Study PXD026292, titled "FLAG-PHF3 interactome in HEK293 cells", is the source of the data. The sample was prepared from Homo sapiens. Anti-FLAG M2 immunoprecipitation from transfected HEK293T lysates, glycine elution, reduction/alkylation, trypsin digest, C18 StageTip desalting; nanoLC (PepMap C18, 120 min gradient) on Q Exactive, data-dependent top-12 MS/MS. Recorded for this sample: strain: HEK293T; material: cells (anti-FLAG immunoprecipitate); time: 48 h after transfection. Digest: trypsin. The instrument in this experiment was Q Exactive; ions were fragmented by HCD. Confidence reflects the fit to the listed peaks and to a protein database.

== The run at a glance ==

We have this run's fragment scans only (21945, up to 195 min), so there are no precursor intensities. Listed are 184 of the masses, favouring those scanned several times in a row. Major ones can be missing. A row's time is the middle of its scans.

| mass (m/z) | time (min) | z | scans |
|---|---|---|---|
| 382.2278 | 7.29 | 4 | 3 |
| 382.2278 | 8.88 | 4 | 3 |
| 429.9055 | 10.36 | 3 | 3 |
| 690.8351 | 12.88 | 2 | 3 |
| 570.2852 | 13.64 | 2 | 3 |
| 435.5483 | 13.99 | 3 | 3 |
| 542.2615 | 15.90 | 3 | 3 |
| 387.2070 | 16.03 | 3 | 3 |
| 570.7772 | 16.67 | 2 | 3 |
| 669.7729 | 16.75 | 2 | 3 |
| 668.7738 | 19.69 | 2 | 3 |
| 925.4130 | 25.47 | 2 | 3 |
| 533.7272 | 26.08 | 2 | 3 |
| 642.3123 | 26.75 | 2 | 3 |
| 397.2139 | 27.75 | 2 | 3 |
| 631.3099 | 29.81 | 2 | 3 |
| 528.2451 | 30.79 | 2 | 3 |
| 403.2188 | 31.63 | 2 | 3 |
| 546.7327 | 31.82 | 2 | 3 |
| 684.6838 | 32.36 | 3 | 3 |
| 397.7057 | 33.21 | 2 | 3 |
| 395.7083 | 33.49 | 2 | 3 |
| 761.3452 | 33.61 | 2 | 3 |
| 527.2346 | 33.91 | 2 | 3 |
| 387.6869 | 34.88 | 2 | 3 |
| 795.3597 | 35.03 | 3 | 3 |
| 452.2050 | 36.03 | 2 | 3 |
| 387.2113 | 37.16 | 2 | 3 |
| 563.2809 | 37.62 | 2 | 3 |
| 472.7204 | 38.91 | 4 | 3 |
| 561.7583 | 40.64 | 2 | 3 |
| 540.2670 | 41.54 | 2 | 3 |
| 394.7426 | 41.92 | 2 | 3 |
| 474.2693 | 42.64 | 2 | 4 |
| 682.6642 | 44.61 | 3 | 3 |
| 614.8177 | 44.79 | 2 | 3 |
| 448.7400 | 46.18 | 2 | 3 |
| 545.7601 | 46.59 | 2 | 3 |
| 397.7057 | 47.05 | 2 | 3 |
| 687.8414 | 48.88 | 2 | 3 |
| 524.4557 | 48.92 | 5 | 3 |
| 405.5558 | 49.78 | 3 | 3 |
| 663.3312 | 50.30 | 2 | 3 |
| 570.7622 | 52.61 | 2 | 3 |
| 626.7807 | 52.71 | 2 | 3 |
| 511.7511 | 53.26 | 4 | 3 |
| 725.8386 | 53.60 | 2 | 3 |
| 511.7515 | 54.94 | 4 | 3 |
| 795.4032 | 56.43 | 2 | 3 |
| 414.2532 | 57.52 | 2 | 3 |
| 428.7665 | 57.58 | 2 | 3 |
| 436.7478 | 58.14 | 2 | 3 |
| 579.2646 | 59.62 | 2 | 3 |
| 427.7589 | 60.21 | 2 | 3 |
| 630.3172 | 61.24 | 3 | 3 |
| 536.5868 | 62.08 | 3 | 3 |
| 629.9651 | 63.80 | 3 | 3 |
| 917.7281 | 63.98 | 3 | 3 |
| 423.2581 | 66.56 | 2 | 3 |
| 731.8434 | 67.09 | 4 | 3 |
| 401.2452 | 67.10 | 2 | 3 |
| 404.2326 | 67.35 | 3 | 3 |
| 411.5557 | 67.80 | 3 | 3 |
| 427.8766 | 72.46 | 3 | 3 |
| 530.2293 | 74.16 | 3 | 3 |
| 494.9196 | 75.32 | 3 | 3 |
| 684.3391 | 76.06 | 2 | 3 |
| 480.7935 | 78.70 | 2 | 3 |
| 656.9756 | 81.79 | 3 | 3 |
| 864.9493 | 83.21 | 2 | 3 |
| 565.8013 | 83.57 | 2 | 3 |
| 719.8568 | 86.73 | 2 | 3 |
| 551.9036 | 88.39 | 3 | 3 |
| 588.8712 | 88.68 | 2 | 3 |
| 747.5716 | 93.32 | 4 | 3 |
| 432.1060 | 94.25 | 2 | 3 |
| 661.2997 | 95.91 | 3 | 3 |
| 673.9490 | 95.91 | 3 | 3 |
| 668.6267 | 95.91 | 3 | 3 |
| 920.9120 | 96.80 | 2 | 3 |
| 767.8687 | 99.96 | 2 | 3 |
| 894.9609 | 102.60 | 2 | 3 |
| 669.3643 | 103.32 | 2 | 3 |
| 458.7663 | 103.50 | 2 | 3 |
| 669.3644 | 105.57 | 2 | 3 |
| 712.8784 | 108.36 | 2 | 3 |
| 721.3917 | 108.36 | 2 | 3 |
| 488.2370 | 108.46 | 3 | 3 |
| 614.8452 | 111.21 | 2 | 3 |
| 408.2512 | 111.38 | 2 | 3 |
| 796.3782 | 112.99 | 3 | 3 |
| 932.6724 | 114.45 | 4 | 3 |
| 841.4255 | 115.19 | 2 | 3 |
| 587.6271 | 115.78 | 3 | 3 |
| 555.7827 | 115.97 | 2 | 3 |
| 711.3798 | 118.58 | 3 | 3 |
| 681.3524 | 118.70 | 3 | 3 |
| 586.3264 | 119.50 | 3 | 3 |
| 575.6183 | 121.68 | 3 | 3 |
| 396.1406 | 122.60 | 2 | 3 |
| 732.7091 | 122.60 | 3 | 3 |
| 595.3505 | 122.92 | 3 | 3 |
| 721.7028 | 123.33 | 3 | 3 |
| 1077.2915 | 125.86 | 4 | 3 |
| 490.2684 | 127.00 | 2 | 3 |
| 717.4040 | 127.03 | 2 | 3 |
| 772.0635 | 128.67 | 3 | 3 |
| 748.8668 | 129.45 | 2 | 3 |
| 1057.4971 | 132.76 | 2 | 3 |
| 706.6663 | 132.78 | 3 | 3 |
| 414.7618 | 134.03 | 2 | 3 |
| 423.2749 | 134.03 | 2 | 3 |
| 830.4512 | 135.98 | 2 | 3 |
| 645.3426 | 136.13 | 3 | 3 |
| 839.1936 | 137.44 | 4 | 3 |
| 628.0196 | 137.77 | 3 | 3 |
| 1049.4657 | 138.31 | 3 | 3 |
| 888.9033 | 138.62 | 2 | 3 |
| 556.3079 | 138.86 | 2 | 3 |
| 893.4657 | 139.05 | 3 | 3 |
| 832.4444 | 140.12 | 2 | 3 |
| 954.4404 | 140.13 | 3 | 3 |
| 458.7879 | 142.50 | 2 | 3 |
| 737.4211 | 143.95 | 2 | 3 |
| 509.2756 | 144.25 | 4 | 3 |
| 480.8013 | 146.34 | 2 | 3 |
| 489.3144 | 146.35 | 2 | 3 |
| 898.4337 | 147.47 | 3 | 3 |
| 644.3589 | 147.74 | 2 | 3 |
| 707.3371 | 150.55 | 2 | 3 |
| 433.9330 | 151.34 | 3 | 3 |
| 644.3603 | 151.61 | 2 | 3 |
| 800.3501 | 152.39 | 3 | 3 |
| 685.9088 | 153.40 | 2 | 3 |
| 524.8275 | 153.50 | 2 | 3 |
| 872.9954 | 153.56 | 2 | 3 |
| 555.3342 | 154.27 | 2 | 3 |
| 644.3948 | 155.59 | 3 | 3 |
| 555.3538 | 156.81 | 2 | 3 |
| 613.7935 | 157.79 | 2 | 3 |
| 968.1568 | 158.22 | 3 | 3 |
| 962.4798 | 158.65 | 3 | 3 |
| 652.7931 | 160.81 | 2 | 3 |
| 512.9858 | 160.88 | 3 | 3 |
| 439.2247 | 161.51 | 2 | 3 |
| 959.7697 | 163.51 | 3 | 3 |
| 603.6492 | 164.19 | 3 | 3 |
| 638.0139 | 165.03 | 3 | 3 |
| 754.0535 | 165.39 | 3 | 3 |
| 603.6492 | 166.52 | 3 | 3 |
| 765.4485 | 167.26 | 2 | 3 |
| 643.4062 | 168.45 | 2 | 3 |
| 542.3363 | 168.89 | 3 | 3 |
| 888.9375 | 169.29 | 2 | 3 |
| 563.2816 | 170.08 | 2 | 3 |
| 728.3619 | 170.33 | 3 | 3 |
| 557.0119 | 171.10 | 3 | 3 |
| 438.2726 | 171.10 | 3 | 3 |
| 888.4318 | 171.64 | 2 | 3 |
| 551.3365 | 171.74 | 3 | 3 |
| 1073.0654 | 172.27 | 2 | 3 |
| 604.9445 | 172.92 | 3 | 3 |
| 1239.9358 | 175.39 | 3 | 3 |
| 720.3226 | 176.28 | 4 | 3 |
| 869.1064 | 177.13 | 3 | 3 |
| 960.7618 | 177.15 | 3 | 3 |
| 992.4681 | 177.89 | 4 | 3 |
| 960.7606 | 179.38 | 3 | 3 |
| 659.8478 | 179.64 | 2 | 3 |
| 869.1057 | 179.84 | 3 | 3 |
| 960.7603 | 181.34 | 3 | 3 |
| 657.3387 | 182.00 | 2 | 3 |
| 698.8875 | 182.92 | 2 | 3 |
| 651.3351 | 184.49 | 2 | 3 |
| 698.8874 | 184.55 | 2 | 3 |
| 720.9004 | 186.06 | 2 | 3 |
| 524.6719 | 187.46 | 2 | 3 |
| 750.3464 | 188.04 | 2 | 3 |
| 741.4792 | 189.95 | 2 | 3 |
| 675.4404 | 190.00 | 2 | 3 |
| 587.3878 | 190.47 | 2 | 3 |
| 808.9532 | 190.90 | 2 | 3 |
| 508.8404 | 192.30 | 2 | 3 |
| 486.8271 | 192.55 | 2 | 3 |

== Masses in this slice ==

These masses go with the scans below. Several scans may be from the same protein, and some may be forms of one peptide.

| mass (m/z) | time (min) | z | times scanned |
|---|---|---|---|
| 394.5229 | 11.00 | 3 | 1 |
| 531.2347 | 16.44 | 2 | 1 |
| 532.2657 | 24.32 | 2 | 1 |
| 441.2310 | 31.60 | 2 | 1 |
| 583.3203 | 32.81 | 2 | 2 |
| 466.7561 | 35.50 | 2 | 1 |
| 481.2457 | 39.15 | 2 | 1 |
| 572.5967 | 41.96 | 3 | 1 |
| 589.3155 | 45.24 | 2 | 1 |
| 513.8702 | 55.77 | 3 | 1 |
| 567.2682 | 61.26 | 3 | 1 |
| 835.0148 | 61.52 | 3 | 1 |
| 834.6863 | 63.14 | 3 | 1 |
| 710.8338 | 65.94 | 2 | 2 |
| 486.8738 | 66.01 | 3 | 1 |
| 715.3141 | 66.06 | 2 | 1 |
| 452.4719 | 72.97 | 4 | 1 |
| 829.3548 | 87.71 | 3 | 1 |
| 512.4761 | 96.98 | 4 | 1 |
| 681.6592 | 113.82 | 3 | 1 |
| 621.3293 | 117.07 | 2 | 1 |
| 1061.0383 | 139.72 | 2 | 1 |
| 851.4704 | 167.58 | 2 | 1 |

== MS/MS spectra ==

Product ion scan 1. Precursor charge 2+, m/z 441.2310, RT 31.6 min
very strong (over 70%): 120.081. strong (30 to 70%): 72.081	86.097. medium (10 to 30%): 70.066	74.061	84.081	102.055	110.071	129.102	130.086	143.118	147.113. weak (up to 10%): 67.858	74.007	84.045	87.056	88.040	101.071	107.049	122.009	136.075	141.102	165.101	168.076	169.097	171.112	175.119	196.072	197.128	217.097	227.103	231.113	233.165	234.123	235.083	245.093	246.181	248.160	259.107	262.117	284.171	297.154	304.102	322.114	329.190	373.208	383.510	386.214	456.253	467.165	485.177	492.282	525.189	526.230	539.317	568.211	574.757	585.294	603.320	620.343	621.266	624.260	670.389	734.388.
Ions assigned:
147.113,y1 +K
246.181,y2 +V
492.282,y4 +M(+15.99)V
620.343,y5 +Q
734.388,y6 +N
262.117,b2 +FN
129.102,y1-H2O
130.086,y1-NH3
603.320,y5-NH3
670.389,y6-CH4SO
245.093,b2-NH3
234.123,a2
72.081,imm. V
84.045,imm. Q-NH3
84.081,imm. K-NH3
87.056,imm. N
101.071,imm. Q
120.081,imm. F
Ranking:
1) FNQM(+15.99)VVK: 99%
Protein: Rho-associated protein kinase 1 (ROCK1, Q13464)

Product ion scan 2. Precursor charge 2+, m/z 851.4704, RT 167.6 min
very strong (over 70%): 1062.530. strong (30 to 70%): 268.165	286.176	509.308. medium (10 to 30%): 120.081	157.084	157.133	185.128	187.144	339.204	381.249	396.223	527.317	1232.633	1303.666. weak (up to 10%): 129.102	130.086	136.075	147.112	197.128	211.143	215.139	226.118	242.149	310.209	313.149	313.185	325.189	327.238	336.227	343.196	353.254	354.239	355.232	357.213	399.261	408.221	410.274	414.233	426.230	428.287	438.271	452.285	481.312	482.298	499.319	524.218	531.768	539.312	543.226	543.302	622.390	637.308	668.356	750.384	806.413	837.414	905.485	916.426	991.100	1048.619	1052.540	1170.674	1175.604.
Ions assigned:
147.112,y1 +K
524.218,y4 +EC(+45.99)V
637.308,y5 +I
750.384,y6 +I
837.414,y7 +S
1062.530,y9 +PQ
531.768,y9 2+
1175.604,y10 +I
1232.633,y11 +G
1303.666,y12 +A
185.128,b2 +AI
286.176,b3 +T
399.261,b4 +I
527.317,b6 +AG
129.102,y1-H2O
130.086,y1-NH3
268.165,b3-H2O
381.249,b4-H2O
452.285,b5-H2O
509.308,b6-H2O
622.390,b7-H2O
157.133,a2
499.319,a6
187.144,int. IT-CO
197.128,int. IT-H2O
211.143,int. IP
215.139,int. IT
226.118,int. PQ
242.149,int. IAG
313.149,int. PQS
339.204,int. IPQ
343.196,int. TIAG
355.232,int. IAGI
396.223,int. GIPQ
426.230,int. IPQS
668.356,int. PQSIIE
Ranking:
1) AITIAGIPQSIIEC(+45.99)VK: 99%
Protein: Poly(rC)-binding protein 2 (PCBP2, Q15366)

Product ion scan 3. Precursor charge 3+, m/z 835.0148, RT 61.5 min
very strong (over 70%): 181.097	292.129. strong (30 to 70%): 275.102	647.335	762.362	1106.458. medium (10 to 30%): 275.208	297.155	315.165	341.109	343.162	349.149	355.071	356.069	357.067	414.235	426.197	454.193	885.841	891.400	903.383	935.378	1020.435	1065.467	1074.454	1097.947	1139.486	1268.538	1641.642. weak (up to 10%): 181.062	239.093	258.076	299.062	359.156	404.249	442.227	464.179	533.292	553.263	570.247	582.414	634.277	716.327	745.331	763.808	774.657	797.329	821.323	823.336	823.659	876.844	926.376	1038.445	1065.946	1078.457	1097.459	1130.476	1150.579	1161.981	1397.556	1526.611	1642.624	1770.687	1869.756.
Ions assigned:
275.208,y2 +KK
404.249,y3 +E
533.292,y4 +E
647.335,y5 +N
762.362,y6 +N(+0.98)
891.400,y7 +E
1038.445,y8 +M(+15.99)
1139.486,y9 +T
570.247,y9 2+
1268.538,y10 +E
1397.556,y11 +E
1526.611,y12 +E
763.808,y12 2+
1641.642,y13 +D
821.323,y13 2+
1770.687,y14 +E
885.841,y14 2+
1869.756,y15 +V
935.378,y15 2+
1020.435,y17 2+ +GI
292.129,b2 +YQ
349.149,b3 +G
464.179,b4 +D
634.277,b6 +GI
1106.458,b10
315.165,y5-H2O 2+
745.331,y6-NH3
876.844,y14-H2O 2+
903.383,y15-CH4SO 2+
926.376,y15-H2O 2+
1097.459,y19-H2O 2+
1097.947,y19-NH3 2+
1161.981,y20-NH3 2+
275.102,b2-NH3
716.327,b7-NH3
343.162,int. GDGI
Ranking:
1) YQGDGIVEDEEETM(+15.99)EN(+0.98)NEEKK: 85%
2) YQGDGIVEDEEETM(+15.99)ENN(+0.98)EEKK: 10%
Positional isomers that this scan does not fully resolve.
Protein: Bcl-2-associated transcription factor 1 (BCLAF1, Q9NYF8)

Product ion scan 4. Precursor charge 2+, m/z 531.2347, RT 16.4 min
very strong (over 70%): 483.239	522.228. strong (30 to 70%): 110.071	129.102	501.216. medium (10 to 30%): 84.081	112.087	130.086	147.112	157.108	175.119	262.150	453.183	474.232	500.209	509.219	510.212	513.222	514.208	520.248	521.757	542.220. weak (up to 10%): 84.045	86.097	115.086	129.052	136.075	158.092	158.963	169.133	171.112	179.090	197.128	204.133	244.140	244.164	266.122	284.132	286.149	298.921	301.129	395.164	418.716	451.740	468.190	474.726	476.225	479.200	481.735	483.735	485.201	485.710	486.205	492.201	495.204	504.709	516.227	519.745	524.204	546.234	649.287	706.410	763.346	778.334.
Ions assigned:
175.119,y1 +R
262.150,y2 +S
542.220,y4 +EE(+21.98)
453.183,y7 2+ +FTD
520.248,b4
649.287,b5 +E
157.108,y1-H2O
158.092,y1-NH3
244.140,y2-H2O
395.164,y3-H2O
524.204,y4-H2O
522.228,p-H2O 2+
84.045,imm. E-H2O
112.087,imm. R-NH3
Ranking:
1) RFTDEESR with a sodium ion in place of a proton (+21.982 Da) (unlocalised): 90%
Protein: Bcl-2-associated transcription factor 1 (BCLAF1, Q9NYF8)

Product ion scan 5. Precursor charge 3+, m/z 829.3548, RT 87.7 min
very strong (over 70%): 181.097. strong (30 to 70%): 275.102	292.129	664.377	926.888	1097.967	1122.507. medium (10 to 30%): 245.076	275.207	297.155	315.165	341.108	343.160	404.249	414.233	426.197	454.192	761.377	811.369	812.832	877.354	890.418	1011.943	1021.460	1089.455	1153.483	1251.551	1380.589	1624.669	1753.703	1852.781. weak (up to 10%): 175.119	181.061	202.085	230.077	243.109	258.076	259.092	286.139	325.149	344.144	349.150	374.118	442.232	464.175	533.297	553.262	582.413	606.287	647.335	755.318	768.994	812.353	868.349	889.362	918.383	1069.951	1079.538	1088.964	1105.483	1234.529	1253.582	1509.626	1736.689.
Compared with scan 3, the neutral mass is about 16.98 Da lighter. Recurring here: that scan's b2, b3, b4, y2, y3, y4 and y5. Moved by the same mass: scan 3's y8 to 1021.460, y9 to 1122.507, y10 to 1251.551, y11 to 1380.589, y12 to 1509.626.
Ions assigned:
275.207,y2 +KK
404.249,y3 +E
533.297,y4 +E
647.335,y5 +N
761.377,y6 +N
890.418,y7 +E
1021.460,y8 +M
1122.507,y9 +T
1251.551,y10 +E
1380.589,y11 +E
1509.626,y12 +E
755.318,y12 2+
1624.669,y13 +D
812.832,y13 2+
1753.703,y14 +E
877.354,y14 2+
1852.781,y15 +V
926.888,y15 2+
1011.943,y17 2+ +GI
1097.967,y19 2+ +GD
292.129,b2 +YQ
349.150,b3 +G
464.175,b4 +D
315.165,y5-H2O 2+
1105.483,y9-NH3
1234.529,y10-NH3
1736.689,y14-NH3
868.349,y14-H2O 2+
918.383,y15-NH3 2+
1088.964,y19-H2O 2+
1153.483,y20-NH3 2+
275.102,b2-NH3
230.077,int. GDG
245.076,int. ED
259.092,int. EE
286.139,int. DGI
343.160,int. GDGI
344.144,int. VED
374.118,int. EDE
Ranking:
1) YQGDGIVEDEEETMENNEEKK: 99%
Protein: Bcl-2-associated transcription factor 1 (BCLAF1, Q9NYF8)

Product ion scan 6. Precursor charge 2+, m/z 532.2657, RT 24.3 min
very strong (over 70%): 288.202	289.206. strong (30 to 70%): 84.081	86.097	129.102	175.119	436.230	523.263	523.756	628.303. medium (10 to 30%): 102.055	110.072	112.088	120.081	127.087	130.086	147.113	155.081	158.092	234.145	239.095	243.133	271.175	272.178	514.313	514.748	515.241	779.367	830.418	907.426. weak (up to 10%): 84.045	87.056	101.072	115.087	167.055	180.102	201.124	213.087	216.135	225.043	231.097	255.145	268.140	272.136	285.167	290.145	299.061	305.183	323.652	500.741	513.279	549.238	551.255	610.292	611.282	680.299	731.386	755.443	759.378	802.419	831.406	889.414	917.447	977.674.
Ions assigned:
175.119,y1 +R
436.230,y3 +FN
551.255,y4 +D
680.299,y5 +E
779.367,y6 +V
285.167,b2 +QR
513.279,b4 +VE
628.303,b5 +D
889.414,b7 +FN
158.092,y1-NH3
272.136,y2-NH3
268.140,b2-NH3
610.292,b5-H2O
611.282,b5-NH3
101.072,a1
523.263,p-H2O 2+
523.756,p-NH3 2+
84.045,imm. E-H2O
87.056,imm. N
102.055,imm. E
112.088,imm. R-NH3
120.081,imm. F
Ranking:
1) QRVEDFNR: 99%
Protein: Protein FAM32A (FAM32A, Q9Y421)

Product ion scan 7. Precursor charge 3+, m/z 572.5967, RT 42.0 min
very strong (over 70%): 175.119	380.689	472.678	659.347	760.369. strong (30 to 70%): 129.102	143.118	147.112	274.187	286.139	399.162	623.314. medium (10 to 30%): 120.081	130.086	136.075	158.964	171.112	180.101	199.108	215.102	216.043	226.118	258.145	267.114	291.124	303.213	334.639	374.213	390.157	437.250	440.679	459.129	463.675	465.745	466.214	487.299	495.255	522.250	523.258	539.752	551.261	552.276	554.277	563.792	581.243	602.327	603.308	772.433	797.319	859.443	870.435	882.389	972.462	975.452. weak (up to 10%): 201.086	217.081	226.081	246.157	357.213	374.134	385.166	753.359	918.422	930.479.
Ions assigned:
175.119,y1 +R
246.157,y2 +A
374.213,y3 +Q
487.299,y4 +L
602.327,y5 +D
659.347,y6 +G
772.433,y7 +I
466.214,b4
581.243,b5 +D
291.124,b5 2+
334.639,b6 2+ +S
797.319,b7 +E
399.162,b7 2+
472.678,b8 2+ +M(+15.99)
390.157,b7-H2O 2+
463.675,b8-H2O 2+
551.261,p-CH4SO 3+
286.139,int. IGD
Ranking:
1) DRGHDSEM(+15.99)IGDLQAR: 99%
Protein: Rho-associated protein kinase 1 (ROCK1, Q13464)

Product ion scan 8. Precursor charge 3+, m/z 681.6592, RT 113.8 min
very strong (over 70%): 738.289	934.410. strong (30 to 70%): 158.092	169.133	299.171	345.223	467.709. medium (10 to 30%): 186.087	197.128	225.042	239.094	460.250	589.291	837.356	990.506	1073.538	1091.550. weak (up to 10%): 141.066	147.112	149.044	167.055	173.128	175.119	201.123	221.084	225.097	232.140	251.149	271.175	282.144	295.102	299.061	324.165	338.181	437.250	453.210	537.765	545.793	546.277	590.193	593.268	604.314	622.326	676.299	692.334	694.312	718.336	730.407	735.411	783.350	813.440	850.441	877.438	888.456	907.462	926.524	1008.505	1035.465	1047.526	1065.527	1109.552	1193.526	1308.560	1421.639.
Ions assigned:
175.119,y1 +R
232.140,y2 +G
345.223,y3 +I
460.250,y4 +D
589.291,y5 +E
738.289,y6 +C(+45.99)
837.356,y7 +V
934.410,y8 +P
467.709,y8 2+
1035.465,y9 +T
1193.526,y11 +GT
1308.560,y12 +D
1421.639,y13 +L
186.087,b2 +NA
299.171,b3 +L
622.326,b6 +VSH
735.411,b7 +L
850.441,b8 +D
907.462,b9 +G
1008.505,b10 +T
1109.552,b11 +T
282.144,b3-NH3
604.314,b6-H2O
990.506,b10-H2O
1091.550,b11-H2O
546.277,b11-H2O 2+
783.350,b15-H2O 2+
158.092,a2
271.175,a3
169.133,int. PV-CO
197.128,int. PV
225.097,int. SH
251.149,int. HL
324.165,int. VSH
338.181,int. SHL
437.250,int. LVSH
453.210,int. SHLD
590.193,int. PVC(+45.99)ED
Ranking:
1) NALVSHLDGTTPVC(+45.99)EDIGR: 99%
Protein: Cytochrome b-c1 complex subunit 1, mitochondrial (UQCRC1, P31930)

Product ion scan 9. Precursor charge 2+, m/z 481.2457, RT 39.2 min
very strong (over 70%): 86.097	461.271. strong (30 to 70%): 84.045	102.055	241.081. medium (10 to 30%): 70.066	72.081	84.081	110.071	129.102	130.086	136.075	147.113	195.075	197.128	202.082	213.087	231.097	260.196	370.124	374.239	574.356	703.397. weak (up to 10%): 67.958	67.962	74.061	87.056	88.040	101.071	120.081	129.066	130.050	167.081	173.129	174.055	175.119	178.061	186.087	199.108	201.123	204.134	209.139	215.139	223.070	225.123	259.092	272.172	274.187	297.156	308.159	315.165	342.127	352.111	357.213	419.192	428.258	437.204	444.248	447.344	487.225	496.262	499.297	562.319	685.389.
Ions assigned:
147.113,y1 +K
260.196,y2 +L
374.239,y3 +N
461.271,y4 +S
574.356,y5 +I
703.397,y6 +E
259.092,b2 +EE
129.102,y1-H2O
130.086,y1-NH3
357.213,y3-NH3
444.248,y4-NH3
685.389,y6-H2O
241.081,b2-H2O
370.124,b3-H2O
102.055,a1
231.097,a2
173.129,int. IS-CO
201.123,int. IS
202.082,int. SN
297.156,int. ISN-H2O
315.165,int. ISN
84.045,imm. E-H2O
84.081,imm. K-NH3
86.097,imm. L/I
87.056,imm. N
Ranking:
1) EEEISNLK: 99%
Protein: Rho-associated protein kinase 1 (ROCK1, Q13464)

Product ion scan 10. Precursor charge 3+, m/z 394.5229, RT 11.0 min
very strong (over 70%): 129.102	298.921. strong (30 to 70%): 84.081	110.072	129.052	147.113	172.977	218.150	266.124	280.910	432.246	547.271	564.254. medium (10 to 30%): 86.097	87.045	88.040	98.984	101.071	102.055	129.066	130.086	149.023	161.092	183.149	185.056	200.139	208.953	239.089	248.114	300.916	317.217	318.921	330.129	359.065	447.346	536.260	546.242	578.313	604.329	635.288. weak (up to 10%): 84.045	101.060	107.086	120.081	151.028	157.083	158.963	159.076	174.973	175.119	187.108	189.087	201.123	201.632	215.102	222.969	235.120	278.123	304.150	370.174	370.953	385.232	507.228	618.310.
Ions assigned:
147.113,y1 +K
218.150,y2 +A
317.217,y3 +V
432.246,y4 +D
547.271,y5 +D
618.310,y6 +A
129.066,b2 +GA
266.124,b3 +H
507.228,b6 +PSG
564.254,b7 +G
635.288,b8 +A
129.102,y1-H2O
130.086,y1-NH3
200.139,y2-H2O
201.123,y2-NH3
248.114,b3-H2O
546.242,b7-H2O
101.071,a2
536.260,a7
330.129,int. DDV
370.174,int. PSGGA
84.081,imm. K-NH3
88.040,imm. D
110.072,imm. H
Ranking:
1) GAHPSGGADDVAK: 99%
Protein: Cytoskeleton-associated protein 4 (CKAP4, Q07065)

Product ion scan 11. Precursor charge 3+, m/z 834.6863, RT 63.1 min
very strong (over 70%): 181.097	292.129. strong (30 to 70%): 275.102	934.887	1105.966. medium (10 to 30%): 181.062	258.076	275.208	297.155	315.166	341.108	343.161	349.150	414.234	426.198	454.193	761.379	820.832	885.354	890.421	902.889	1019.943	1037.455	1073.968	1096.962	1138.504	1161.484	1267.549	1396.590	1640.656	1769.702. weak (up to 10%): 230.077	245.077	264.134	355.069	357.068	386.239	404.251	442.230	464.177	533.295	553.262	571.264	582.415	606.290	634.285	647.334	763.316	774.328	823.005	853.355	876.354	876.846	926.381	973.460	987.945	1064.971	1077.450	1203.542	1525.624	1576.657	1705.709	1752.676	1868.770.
Compared with scan 3, this peptide measures about 0.99 Da lighter. Shared peaks include that scan's b2, b3, b4, b6, y2, y3, y4 and y5. Shifted by that mass: scan 3's y6 to 761.379, y7 to 890.421, y8 to 1037.455, y9 to 1138.504, y10 to 1267.549.
Ions assigned:
275.208,y2 +KK
404.251,y3 +E
533.295,y4 +E
647.334,y5 +N
761.379,y6 +N
890.421,y7 +E
1037.455,y8 +M(+15.99)
1138.504,y9 +T
1267.549,y10 +E
1396.590,y11 +E
1525.624,y12 +E
763.316,y12 2+
1640.656,y13 +D
820.832,y13 2+
1769.702,y14 +E
885.354,y14 2+
1868.770,y15 +V
934.887,y15 2+
1019.943,y17 2+ +GI
1077.450,y18 2+ +D
1105.966,y19 2+ +G
292.129,b2 +YQ
349.150,b3 +G
464.177,b4 +D
634.285,b6 +GI
386.239,y3-H2O
315.166,y5-H2O 2+
973.460,y8-CH4SO
1203.542,y10-CH4SO
1576.657,y13-CH4SO
1705.709,y14-CH4SO
1752.676,y14-NH3
853.355,y14-CH4SO 2+
876.354,y14-H2O 2+
876.846,y14-NH3 2+
902.889,y15-CH4SO 2+
926.381,y15-NH3 2+
987.945,y17-CH4SO 2+
1073.968,y19-CH4SO 2+
1096.962,y19-H2O 2+
1161.484,y20-NH3 2+
275.102,b2-NH3
264.134,a2
606.290,a6
230.077,int. GDG
245.077,int. ED
343.161,int. GDGI
Ranking:
1) YQGDGIVEDEEETM(+15.99)ENNEEKK: 99%
Protein: Bcl-2-associated transcription factor 1 (BCLAF1, Q9NYF8)

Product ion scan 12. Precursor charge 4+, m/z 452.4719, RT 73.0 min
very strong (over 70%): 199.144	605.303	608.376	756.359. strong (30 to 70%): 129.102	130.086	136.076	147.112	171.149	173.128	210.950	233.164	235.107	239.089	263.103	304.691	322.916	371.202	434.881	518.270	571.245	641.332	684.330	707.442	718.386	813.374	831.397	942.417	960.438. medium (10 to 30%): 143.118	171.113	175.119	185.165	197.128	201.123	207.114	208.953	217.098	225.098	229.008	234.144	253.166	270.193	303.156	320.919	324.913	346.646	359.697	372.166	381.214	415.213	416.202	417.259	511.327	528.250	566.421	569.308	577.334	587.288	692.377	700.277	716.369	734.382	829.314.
Ions assigned:
147.112,y1 +K
234.144,y2 +S
371.202,y3 +H
518.270,y4 +F
605.303,y5 +S
303.156,y5 2+
718.386,y6 +L
359.697,y6 2+
417.259,b3 +FLR
716.369,b6 +PSD
831.397,b7 +D
416.202,b7 2+
960.438,b8 +E
129.102,y1-H2O
130.086,y1-NH3
587.288,y5-H2O
415.213,y7-H2O 2+
233.164,a2
372.166,int. SFH
Ranking:
1) FLRPSDDEELSFHSK: 99%
Protein: CWF19-like protein 2 (CWF19L2, Q2TBE0)

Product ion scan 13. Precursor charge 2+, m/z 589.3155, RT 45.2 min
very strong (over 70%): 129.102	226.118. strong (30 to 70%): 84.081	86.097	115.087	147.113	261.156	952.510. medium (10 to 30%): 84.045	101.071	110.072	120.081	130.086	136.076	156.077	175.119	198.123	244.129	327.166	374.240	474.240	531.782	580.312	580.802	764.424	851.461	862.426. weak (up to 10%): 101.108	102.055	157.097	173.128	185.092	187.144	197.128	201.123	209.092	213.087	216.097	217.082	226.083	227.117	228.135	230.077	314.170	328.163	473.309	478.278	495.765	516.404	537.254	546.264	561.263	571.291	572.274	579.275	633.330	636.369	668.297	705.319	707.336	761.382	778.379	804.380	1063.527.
Ions assigned:
147.113,y1 +K
261.156,y2 +N
374.240,y3 +L
473.309,y4 +V
636.369,y5 +Y
764.424,y7 +GA
851.461,y8 +S
952.510,y9 +T
226.118,b2 +PQ
327.166,b3 +T
705.319,b7
804.380,b8 +V
129.102,y1-H2O
130.086,y1-NH3
244.129,y2-NH3
531.782,y10-H2O 2+
209.092,b2-NH3
198.123,a2
580.312,p-H2O 2+
580.802,p-NH3 2+
216.097,int. SGA
228.135,int. LN
84.045,imm. Q-NH3
84.081,imm. K-NH3
86.097,imm. L/I
101.071,imm. Q
101.108,imm. K
136.076,imm. Y
Ranking:
1) PQTSGAYVLNK: 99%
Protein: RNA-binding protein 27 (RBM27, Q9P2N5)

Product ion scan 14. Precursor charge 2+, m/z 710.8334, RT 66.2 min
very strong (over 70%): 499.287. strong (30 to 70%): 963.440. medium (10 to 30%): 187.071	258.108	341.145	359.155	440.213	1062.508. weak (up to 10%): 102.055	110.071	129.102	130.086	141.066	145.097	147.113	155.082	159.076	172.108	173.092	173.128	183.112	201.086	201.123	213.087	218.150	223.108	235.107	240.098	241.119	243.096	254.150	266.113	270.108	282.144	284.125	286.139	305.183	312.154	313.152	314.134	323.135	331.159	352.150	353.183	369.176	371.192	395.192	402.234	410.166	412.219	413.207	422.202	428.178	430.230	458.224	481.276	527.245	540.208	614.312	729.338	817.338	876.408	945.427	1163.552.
Ions assigned:
147.113,y1 +K
218.150,y2 +A
305.183,y3 +S
402.234,y4 +P
499.287,y5 +P
614.312,y6 +D
729.338,y7 +D
876.408,y8 +F
963.440,y9 +S
1062.508,y10 +V
1163.552,y11 +T
187.071,b2 +GE
258.108,b3 +A
359.155,b4 +T
458.224,b5 +V
129.102,y1-H2O
130.086,y1-NH3
201.123,y2-NH3
481.276,y5-H2O
945.427,y9-H2O
240.098,b3-H2O
341.145,b4-H2O
440.213,b5-H2O
527.245,b6-H2O
159.076,a2
331.159,a4
430.230,a5
145.097,int. AT-CO
155.082,int. AT-H2O
173.092,int. AT
201.086,int. EA
213.087,int. DP
235.107,int. SF
282.144,int. PPS
353.183,int. PPSA
102.055,imm. E
Ranking:
1) GEATVSFDDPPSAK: 99%
Protein: RNA-binding protein FUS (FUS, P35637) (or a close relative)

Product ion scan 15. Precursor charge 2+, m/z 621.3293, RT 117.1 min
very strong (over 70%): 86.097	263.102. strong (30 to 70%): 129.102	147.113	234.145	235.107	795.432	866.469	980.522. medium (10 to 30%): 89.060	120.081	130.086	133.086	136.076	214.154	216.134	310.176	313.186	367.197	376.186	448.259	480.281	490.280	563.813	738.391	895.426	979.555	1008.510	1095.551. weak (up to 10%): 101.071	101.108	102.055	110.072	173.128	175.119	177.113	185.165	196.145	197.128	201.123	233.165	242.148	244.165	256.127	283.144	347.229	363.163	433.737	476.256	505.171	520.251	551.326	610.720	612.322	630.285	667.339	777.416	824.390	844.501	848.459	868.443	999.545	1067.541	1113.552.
Ions assigned: nothing assigned
Ranking: no reliable match

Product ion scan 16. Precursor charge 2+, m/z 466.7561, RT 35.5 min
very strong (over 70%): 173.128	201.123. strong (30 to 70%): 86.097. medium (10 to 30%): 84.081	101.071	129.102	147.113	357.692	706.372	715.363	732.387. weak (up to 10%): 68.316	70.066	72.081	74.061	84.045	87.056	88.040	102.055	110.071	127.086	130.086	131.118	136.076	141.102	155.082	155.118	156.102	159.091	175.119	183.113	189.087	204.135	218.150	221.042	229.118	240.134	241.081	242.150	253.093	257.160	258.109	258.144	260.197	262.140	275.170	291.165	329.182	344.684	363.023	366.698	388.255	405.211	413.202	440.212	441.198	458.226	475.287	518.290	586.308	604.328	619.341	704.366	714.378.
Ions assigned:
147.113,y1 +K
275.170,y2 +Q
388.255,y3 +L
475.287,y4 +S
604.328,y5 +E
732.387,y6 +Q
366.698,y6 2+
201.123,b2 +SL
329.182,b3 +Q
458.226,b4 +E
129.102,y1-H2O
130.086,y1-NH3
257.160,y2-H2O
258.144,y2-NH3
714.378,y6-H2O
715.363,y6-NH3
357.692,y6-H2O 2+
183.113,b2-H2O
440.212,b4-H2O
441.198,b4-NH3
173.128,a2
242.150,int. LQ
258.109,int. QE
84.045,imm. E-H2O
84.081,imm. K-NH3
86.097,imm. L/I
101.071,imm. Q
102.055,imm. E
Ranking:
1) SLQESLQK: 99%
Protein: Rho-associated protein kinase 1 (ROCK1, Q13464)
Another precursor seems to contribute: DISTLNSGK (2+), giving y2 204.135, b2 229.118, y3 291.165, y4 405.211, y5 518.290, y6 619.341, y7 706.372

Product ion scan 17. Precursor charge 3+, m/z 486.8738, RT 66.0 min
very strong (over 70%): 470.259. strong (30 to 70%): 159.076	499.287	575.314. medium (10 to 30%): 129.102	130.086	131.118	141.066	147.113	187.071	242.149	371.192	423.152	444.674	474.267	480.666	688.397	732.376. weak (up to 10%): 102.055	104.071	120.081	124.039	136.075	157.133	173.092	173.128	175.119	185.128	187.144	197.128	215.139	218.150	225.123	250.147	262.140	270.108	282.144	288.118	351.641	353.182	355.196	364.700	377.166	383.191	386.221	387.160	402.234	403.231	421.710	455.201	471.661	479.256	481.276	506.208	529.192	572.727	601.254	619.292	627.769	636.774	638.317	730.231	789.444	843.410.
Ions assigned:
147.113,y1 +K
218.150,y2 +A
402.234,y4 +PS
499.287,y5 +P
250.147,y5 2+
601.254,y11 2+
636.774,y12 2+ +A
187.071,b2 +GE
129.102,y1-H2O
130.086,y1-NH3
481.276,y5-H2O
627.769,y12-H2O 2+
159.076,a2
282.144,int. PPS
353.182,int. PPSA
102.055,imm. E
120.081,imm. F
Ranking:
1) GEATVSFDDPPSAK with a calcium ion in place of two protons (+37.947 Da) (unlocalised): 40%
Protein: RNA-binding protein FUS (FUS, P35637) (or a close relative), if the peptide is right

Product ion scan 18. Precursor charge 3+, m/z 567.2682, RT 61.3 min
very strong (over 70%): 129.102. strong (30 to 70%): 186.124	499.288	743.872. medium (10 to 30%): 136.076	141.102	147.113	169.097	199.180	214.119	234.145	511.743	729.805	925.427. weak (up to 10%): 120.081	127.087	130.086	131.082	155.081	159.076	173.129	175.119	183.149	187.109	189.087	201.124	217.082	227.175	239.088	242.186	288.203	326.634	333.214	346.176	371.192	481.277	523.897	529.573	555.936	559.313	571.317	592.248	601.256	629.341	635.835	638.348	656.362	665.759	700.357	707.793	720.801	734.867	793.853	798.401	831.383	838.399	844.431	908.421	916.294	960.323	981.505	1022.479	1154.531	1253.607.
Ions assigned:
147.113,y1 +K
729.805,y14 2+
793.853,y15 2+ +K
529.573,y15 3+
242.186,b2 +LK
499.288,b5 +GEA
601.256,b11 2+
129.102,y1-H2O
130.086,y1-NH3
201.124,y2-NH3
720.801,y14-H2O 2+
141.102,b3-H2O 2+
481.277,b5-H2O
592.248,b11-H2O 2+
120.081,imm. F
Ranking:
1) LKGEATVSFDDPPSAK + a potassium ion in place of a proton (+37.956 Da) (site open): 40%
Protein: RNA-binding protein FUS (FUS, P35637), if the peptide is right

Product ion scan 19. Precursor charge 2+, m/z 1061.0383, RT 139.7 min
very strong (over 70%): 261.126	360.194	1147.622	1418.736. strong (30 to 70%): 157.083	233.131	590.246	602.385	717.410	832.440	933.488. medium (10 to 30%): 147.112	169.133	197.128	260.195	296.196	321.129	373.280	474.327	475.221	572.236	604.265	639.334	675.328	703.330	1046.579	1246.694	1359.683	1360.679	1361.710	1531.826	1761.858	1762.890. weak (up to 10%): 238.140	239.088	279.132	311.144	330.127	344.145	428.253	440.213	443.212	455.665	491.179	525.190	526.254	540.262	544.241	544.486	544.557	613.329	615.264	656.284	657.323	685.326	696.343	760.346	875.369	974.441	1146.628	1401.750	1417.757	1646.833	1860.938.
Ions assigned:
147.112,y1 +K
260.195,y2 +L
373.280,y3 +I
474.327,y4 +T
602.385,y6 +GA
717.410,y7 +D
832.440,y8 +N(+0.98)
933.488,y9 +T
1046.579,y10 +I
1147.622,y11 +T
1246.694,y12 +V
1361.710,y13 +D
1418.736,y14 +G
1531.826,y15 +I
1646.833,y16 +D
1761.858,y17 +D
1860.938,y18 +V
261.126,b2 +M(+15.99)L
360.194,b3 +V
475.221,b4 +D
590.246,b5 +D
703.330,b6 +I
760.346,b7 +G
875.369,b8 +D
974.441,b9 +V
197.128,b2-CH4SO
296.196,b3-CH4SO
572.236,b5-H2O
639.334,b6-CH4SO
685.326,b6-H2O
233.131,a2
330.127,int. VDD
344.145,int. DDI
443.212,int. LVDD
Ranking:
1) M(+15.99)LVDDIGDVTITN(+0.98)DGATILK: 99%
Protein: T-complex protein 1 subunit alpha (TCP1, P17987)

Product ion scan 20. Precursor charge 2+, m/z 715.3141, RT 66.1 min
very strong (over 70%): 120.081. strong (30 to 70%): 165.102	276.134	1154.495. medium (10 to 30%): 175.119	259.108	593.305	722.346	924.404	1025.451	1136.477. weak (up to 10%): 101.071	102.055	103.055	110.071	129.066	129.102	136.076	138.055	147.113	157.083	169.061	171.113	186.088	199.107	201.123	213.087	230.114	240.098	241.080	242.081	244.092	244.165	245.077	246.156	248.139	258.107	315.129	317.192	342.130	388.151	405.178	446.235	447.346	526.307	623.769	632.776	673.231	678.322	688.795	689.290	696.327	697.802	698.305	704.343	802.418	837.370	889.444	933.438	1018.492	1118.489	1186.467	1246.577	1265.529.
Ions assigned:
175.119,y1 +R
246.156,y2 +A
317.192,y3 +A
446.235,y4 +E
593.305,y5 +F
722.346,y6 +E
837.370,y7 +D
924.404,y8 +S
1025.451,y9 +T
1154.495,y10 +E
276.134,b2 +FQ
405.178,b3 +E
1136.477,y10-H2O
1265.529,y11-NH3
632.776,y11-H2O 2+
259.108,b2-NH3
388.151,b3-NH3
248.139,a2
230.114,int. QE-CO
240.098,int. QE-H2O
245.077,int. DE
258.107,int. QE
101.071,imm. Q
102.055,imm. E
120.081,imm. F
Ranking:
1) FQETSDEFEAAR: 99%
Protein: Structural maintenance of chromosomes protein 1A (SMC1A, Q14683)

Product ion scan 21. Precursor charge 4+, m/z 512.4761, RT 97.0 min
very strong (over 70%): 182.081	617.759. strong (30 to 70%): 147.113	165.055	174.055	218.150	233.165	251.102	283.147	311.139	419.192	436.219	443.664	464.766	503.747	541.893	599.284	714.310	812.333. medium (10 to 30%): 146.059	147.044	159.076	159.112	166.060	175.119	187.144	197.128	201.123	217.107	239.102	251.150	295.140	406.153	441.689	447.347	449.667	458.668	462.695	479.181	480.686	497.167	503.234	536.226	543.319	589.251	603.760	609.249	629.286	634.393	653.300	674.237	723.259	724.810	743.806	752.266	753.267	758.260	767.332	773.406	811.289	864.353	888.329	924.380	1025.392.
Ions assigned:
147.113,y1 +K
218.150,y2 +A
436.219,y3 +W(+31.99)
599.284,y4 +Y
714.310,y5 +D
743.806,y12 2+
812.333,y13 2+ +H
541.893,y13 3+
311.139,b2 +YF
589.251,b9 2+
617.759,b10 2+ +G
724.810,b12 2+ +VD
201.123,y2-NH3
419.192,y3-NH3
609.249,b10-NH3 2+
283.147,a2
497.167,int. DYW(+31.99)
Ranking:
1) YFLHDDRDDGVDYW(+31.99)AK: 90%
Protein: Bcl-2-associated transcription factor 1 (BCLAF1, Q9NYF8)

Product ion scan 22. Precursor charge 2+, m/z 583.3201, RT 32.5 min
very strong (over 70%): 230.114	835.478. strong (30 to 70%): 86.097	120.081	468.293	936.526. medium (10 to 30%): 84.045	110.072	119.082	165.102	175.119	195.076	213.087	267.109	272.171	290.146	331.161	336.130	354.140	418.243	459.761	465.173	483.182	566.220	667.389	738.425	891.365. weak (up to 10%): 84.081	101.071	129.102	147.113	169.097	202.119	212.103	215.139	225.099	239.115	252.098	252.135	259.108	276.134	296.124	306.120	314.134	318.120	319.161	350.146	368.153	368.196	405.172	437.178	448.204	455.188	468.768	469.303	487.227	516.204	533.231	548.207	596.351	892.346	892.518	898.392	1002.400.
Ions assigned:
175.119,y1 +R
272.171,y2 +P
468.293,y4 +PV
596.351,y5 +Q
667.389,y6 +A
738.425,y7 +A
835.478,y8 +P
418.243,y8 2+
936.526,y9 +T
468.768,y9 2+
230.114,b2 +TQ
331.161,b3 +T
459.761,y9-H2O 2+
212.103,b2-H2O
213.087,b2-NH3
314.134,b3-NH3
202.119,a2
169.097,int. PA
368.196,int. PAAQ
84.045,imm. Q-NH3
101.071,imm. Q
Ranking:
1) TQTPAAQPVPR: 99%
Protein: Parafibromin (CDC73, Q6P1J9)

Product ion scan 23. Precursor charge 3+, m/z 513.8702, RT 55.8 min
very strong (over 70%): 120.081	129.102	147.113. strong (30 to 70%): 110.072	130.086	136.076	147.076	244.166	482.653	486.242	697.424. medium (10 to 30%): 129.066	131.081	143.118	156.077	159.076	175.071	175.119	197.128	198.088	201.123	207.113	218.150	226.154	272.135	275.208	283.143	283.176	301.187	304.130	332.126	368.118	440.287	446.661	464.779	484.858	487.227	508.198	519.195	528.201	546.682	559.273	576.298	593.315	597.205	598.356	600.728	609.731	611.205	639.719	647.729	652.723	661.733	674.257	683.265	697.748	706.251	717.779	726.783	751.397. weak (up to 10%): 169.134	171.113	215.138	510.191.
Ions assigned:
147.113,y1 +K
218.150,y2 +A
576.298,y5 +QET
528.201,y10 2+
609.731,y11 2+ +Y
683.265,y12 2+ +F
726.783,y13 2+ +S
484.858,y13 3+
175.071,b2 +SS
129.102,y1-H2O
130.086,y1-NH3
201.123,y2-NH3
301.187,y3-H2O
559.273,y5-NH3
519.195,y10-H2O 2+
600.728,y11-H2O 2+
674.257,y12-H2O 2+
717.779,y13-H2O 2+
304.130,b3-H2O
147.076,a2
508.198,p-NH3 3+
120.081,imm. F
136.076,imm. Y
Ranking:
1) SSFYPDGGDQETAK + a potassium ion in place of a proton (+37.956 Da) (site open): 90%
Protein: Bcl-2-associated transcription factor 1 (BCLAF1, Q9NYF8)

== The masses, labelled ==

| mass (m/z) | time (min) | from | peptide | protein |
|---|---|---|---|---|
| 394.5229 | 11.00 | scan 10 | GAHPSGGADDVAK | CKAP4 |
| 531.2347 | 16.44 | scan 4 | RFTDEESR and a sodium ion in place of a proton (+21.982 Da), position not fixed by the fragments | BCLAF1 |
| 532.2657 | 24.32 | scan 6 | QRVEDFNR | FAM32A |
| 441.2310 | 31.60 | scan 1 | FNQM(+15.99)VVK | ROCK1 |
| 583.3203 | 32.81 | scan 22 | TQTPAAQPVPR | CDC73 |
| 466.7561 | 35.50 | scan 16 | SLQESLQK | ROCK1 |
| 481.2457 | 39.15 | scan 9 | EEEISNLK | ROCK1 |
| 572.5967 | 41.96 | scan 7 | DRGHDSEM(+15.99)IGDLQAR | ROCK1 |
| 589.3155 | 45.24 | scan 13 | PQTSGAYVLNK | RBM27 |
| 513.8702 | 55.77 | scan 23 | SSFYPDGGDQETAK + a potassium ion in place of a proton (+37.956 Da) (site open) | BCLAF1 |
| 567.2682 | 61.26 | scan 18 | LKGEATVSFDDPPSAK and a potassium ion in place of a proton (+37.956 Da), position not fixed by the fragments (only a guess) | FUS, if the peptide is right |
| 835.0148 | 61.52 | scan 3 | YQGDGIVEDEEETM(+15.99)EN(+0.98)NEEKK (site uncertain) | BCLAF1 |
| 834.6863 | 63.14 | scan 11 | YQGDGIVEDEEETM(+15.99)ENNEEKK | BCLAF1 |
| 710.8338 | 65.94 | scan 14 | GEATVSFDDPPSAK | FUS (or a close relative) |
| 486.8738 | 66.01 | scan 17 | GEATVSFDDPPSAK with a calcium ion in place of two protons (+37.947 Da); the site is not settled (only a guess) | FUS (or a close relative), if the peptide is right |
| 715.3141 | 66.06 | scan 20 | FQETSDEFEAAR | SMC1A |
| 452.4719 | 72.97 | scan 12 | FLRPSDDEELSFHSK | CWF19L2 |
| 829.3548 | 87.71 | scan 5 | YQGDGIVEDEEETMENNEEKK | BCLAF1 |
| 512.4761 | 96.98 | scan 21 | YFLHDDRDDGVDYW(+31.99)AK | BCLAF1 |
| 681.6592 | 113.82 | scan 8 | NALVSHLDGTTPVC(+45.99)EDIGR | UQCRC1 |
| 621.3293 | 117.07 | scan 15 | unassigned | - |
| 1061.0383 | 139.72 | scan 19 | M(+15.99)LVDDIGDVTITN(+0.98)DGATILK | TCP1 |
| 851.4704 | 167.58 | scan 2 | AITIAGIPQSIIEC(+45.99)VK | PCBP2 |

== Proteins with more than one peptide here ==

- Scans 1, 7, 9 and 16: 4 peptides of Rho-associated protein kinase 1 (ROCK1, Q13464). These scans cover residues 423-430, 616-630, 978-985 and 1048-1054 of its 1354 residues.
- Scans 3, 4, 5, 11, 21 and 23: 4 peptides of Bcl-2-associated transcription factor 1 (BCLAF1, Q9NYF8). These scans cover residues 319-332, 339-346, 846-861 and 892-912 of its 920 residues.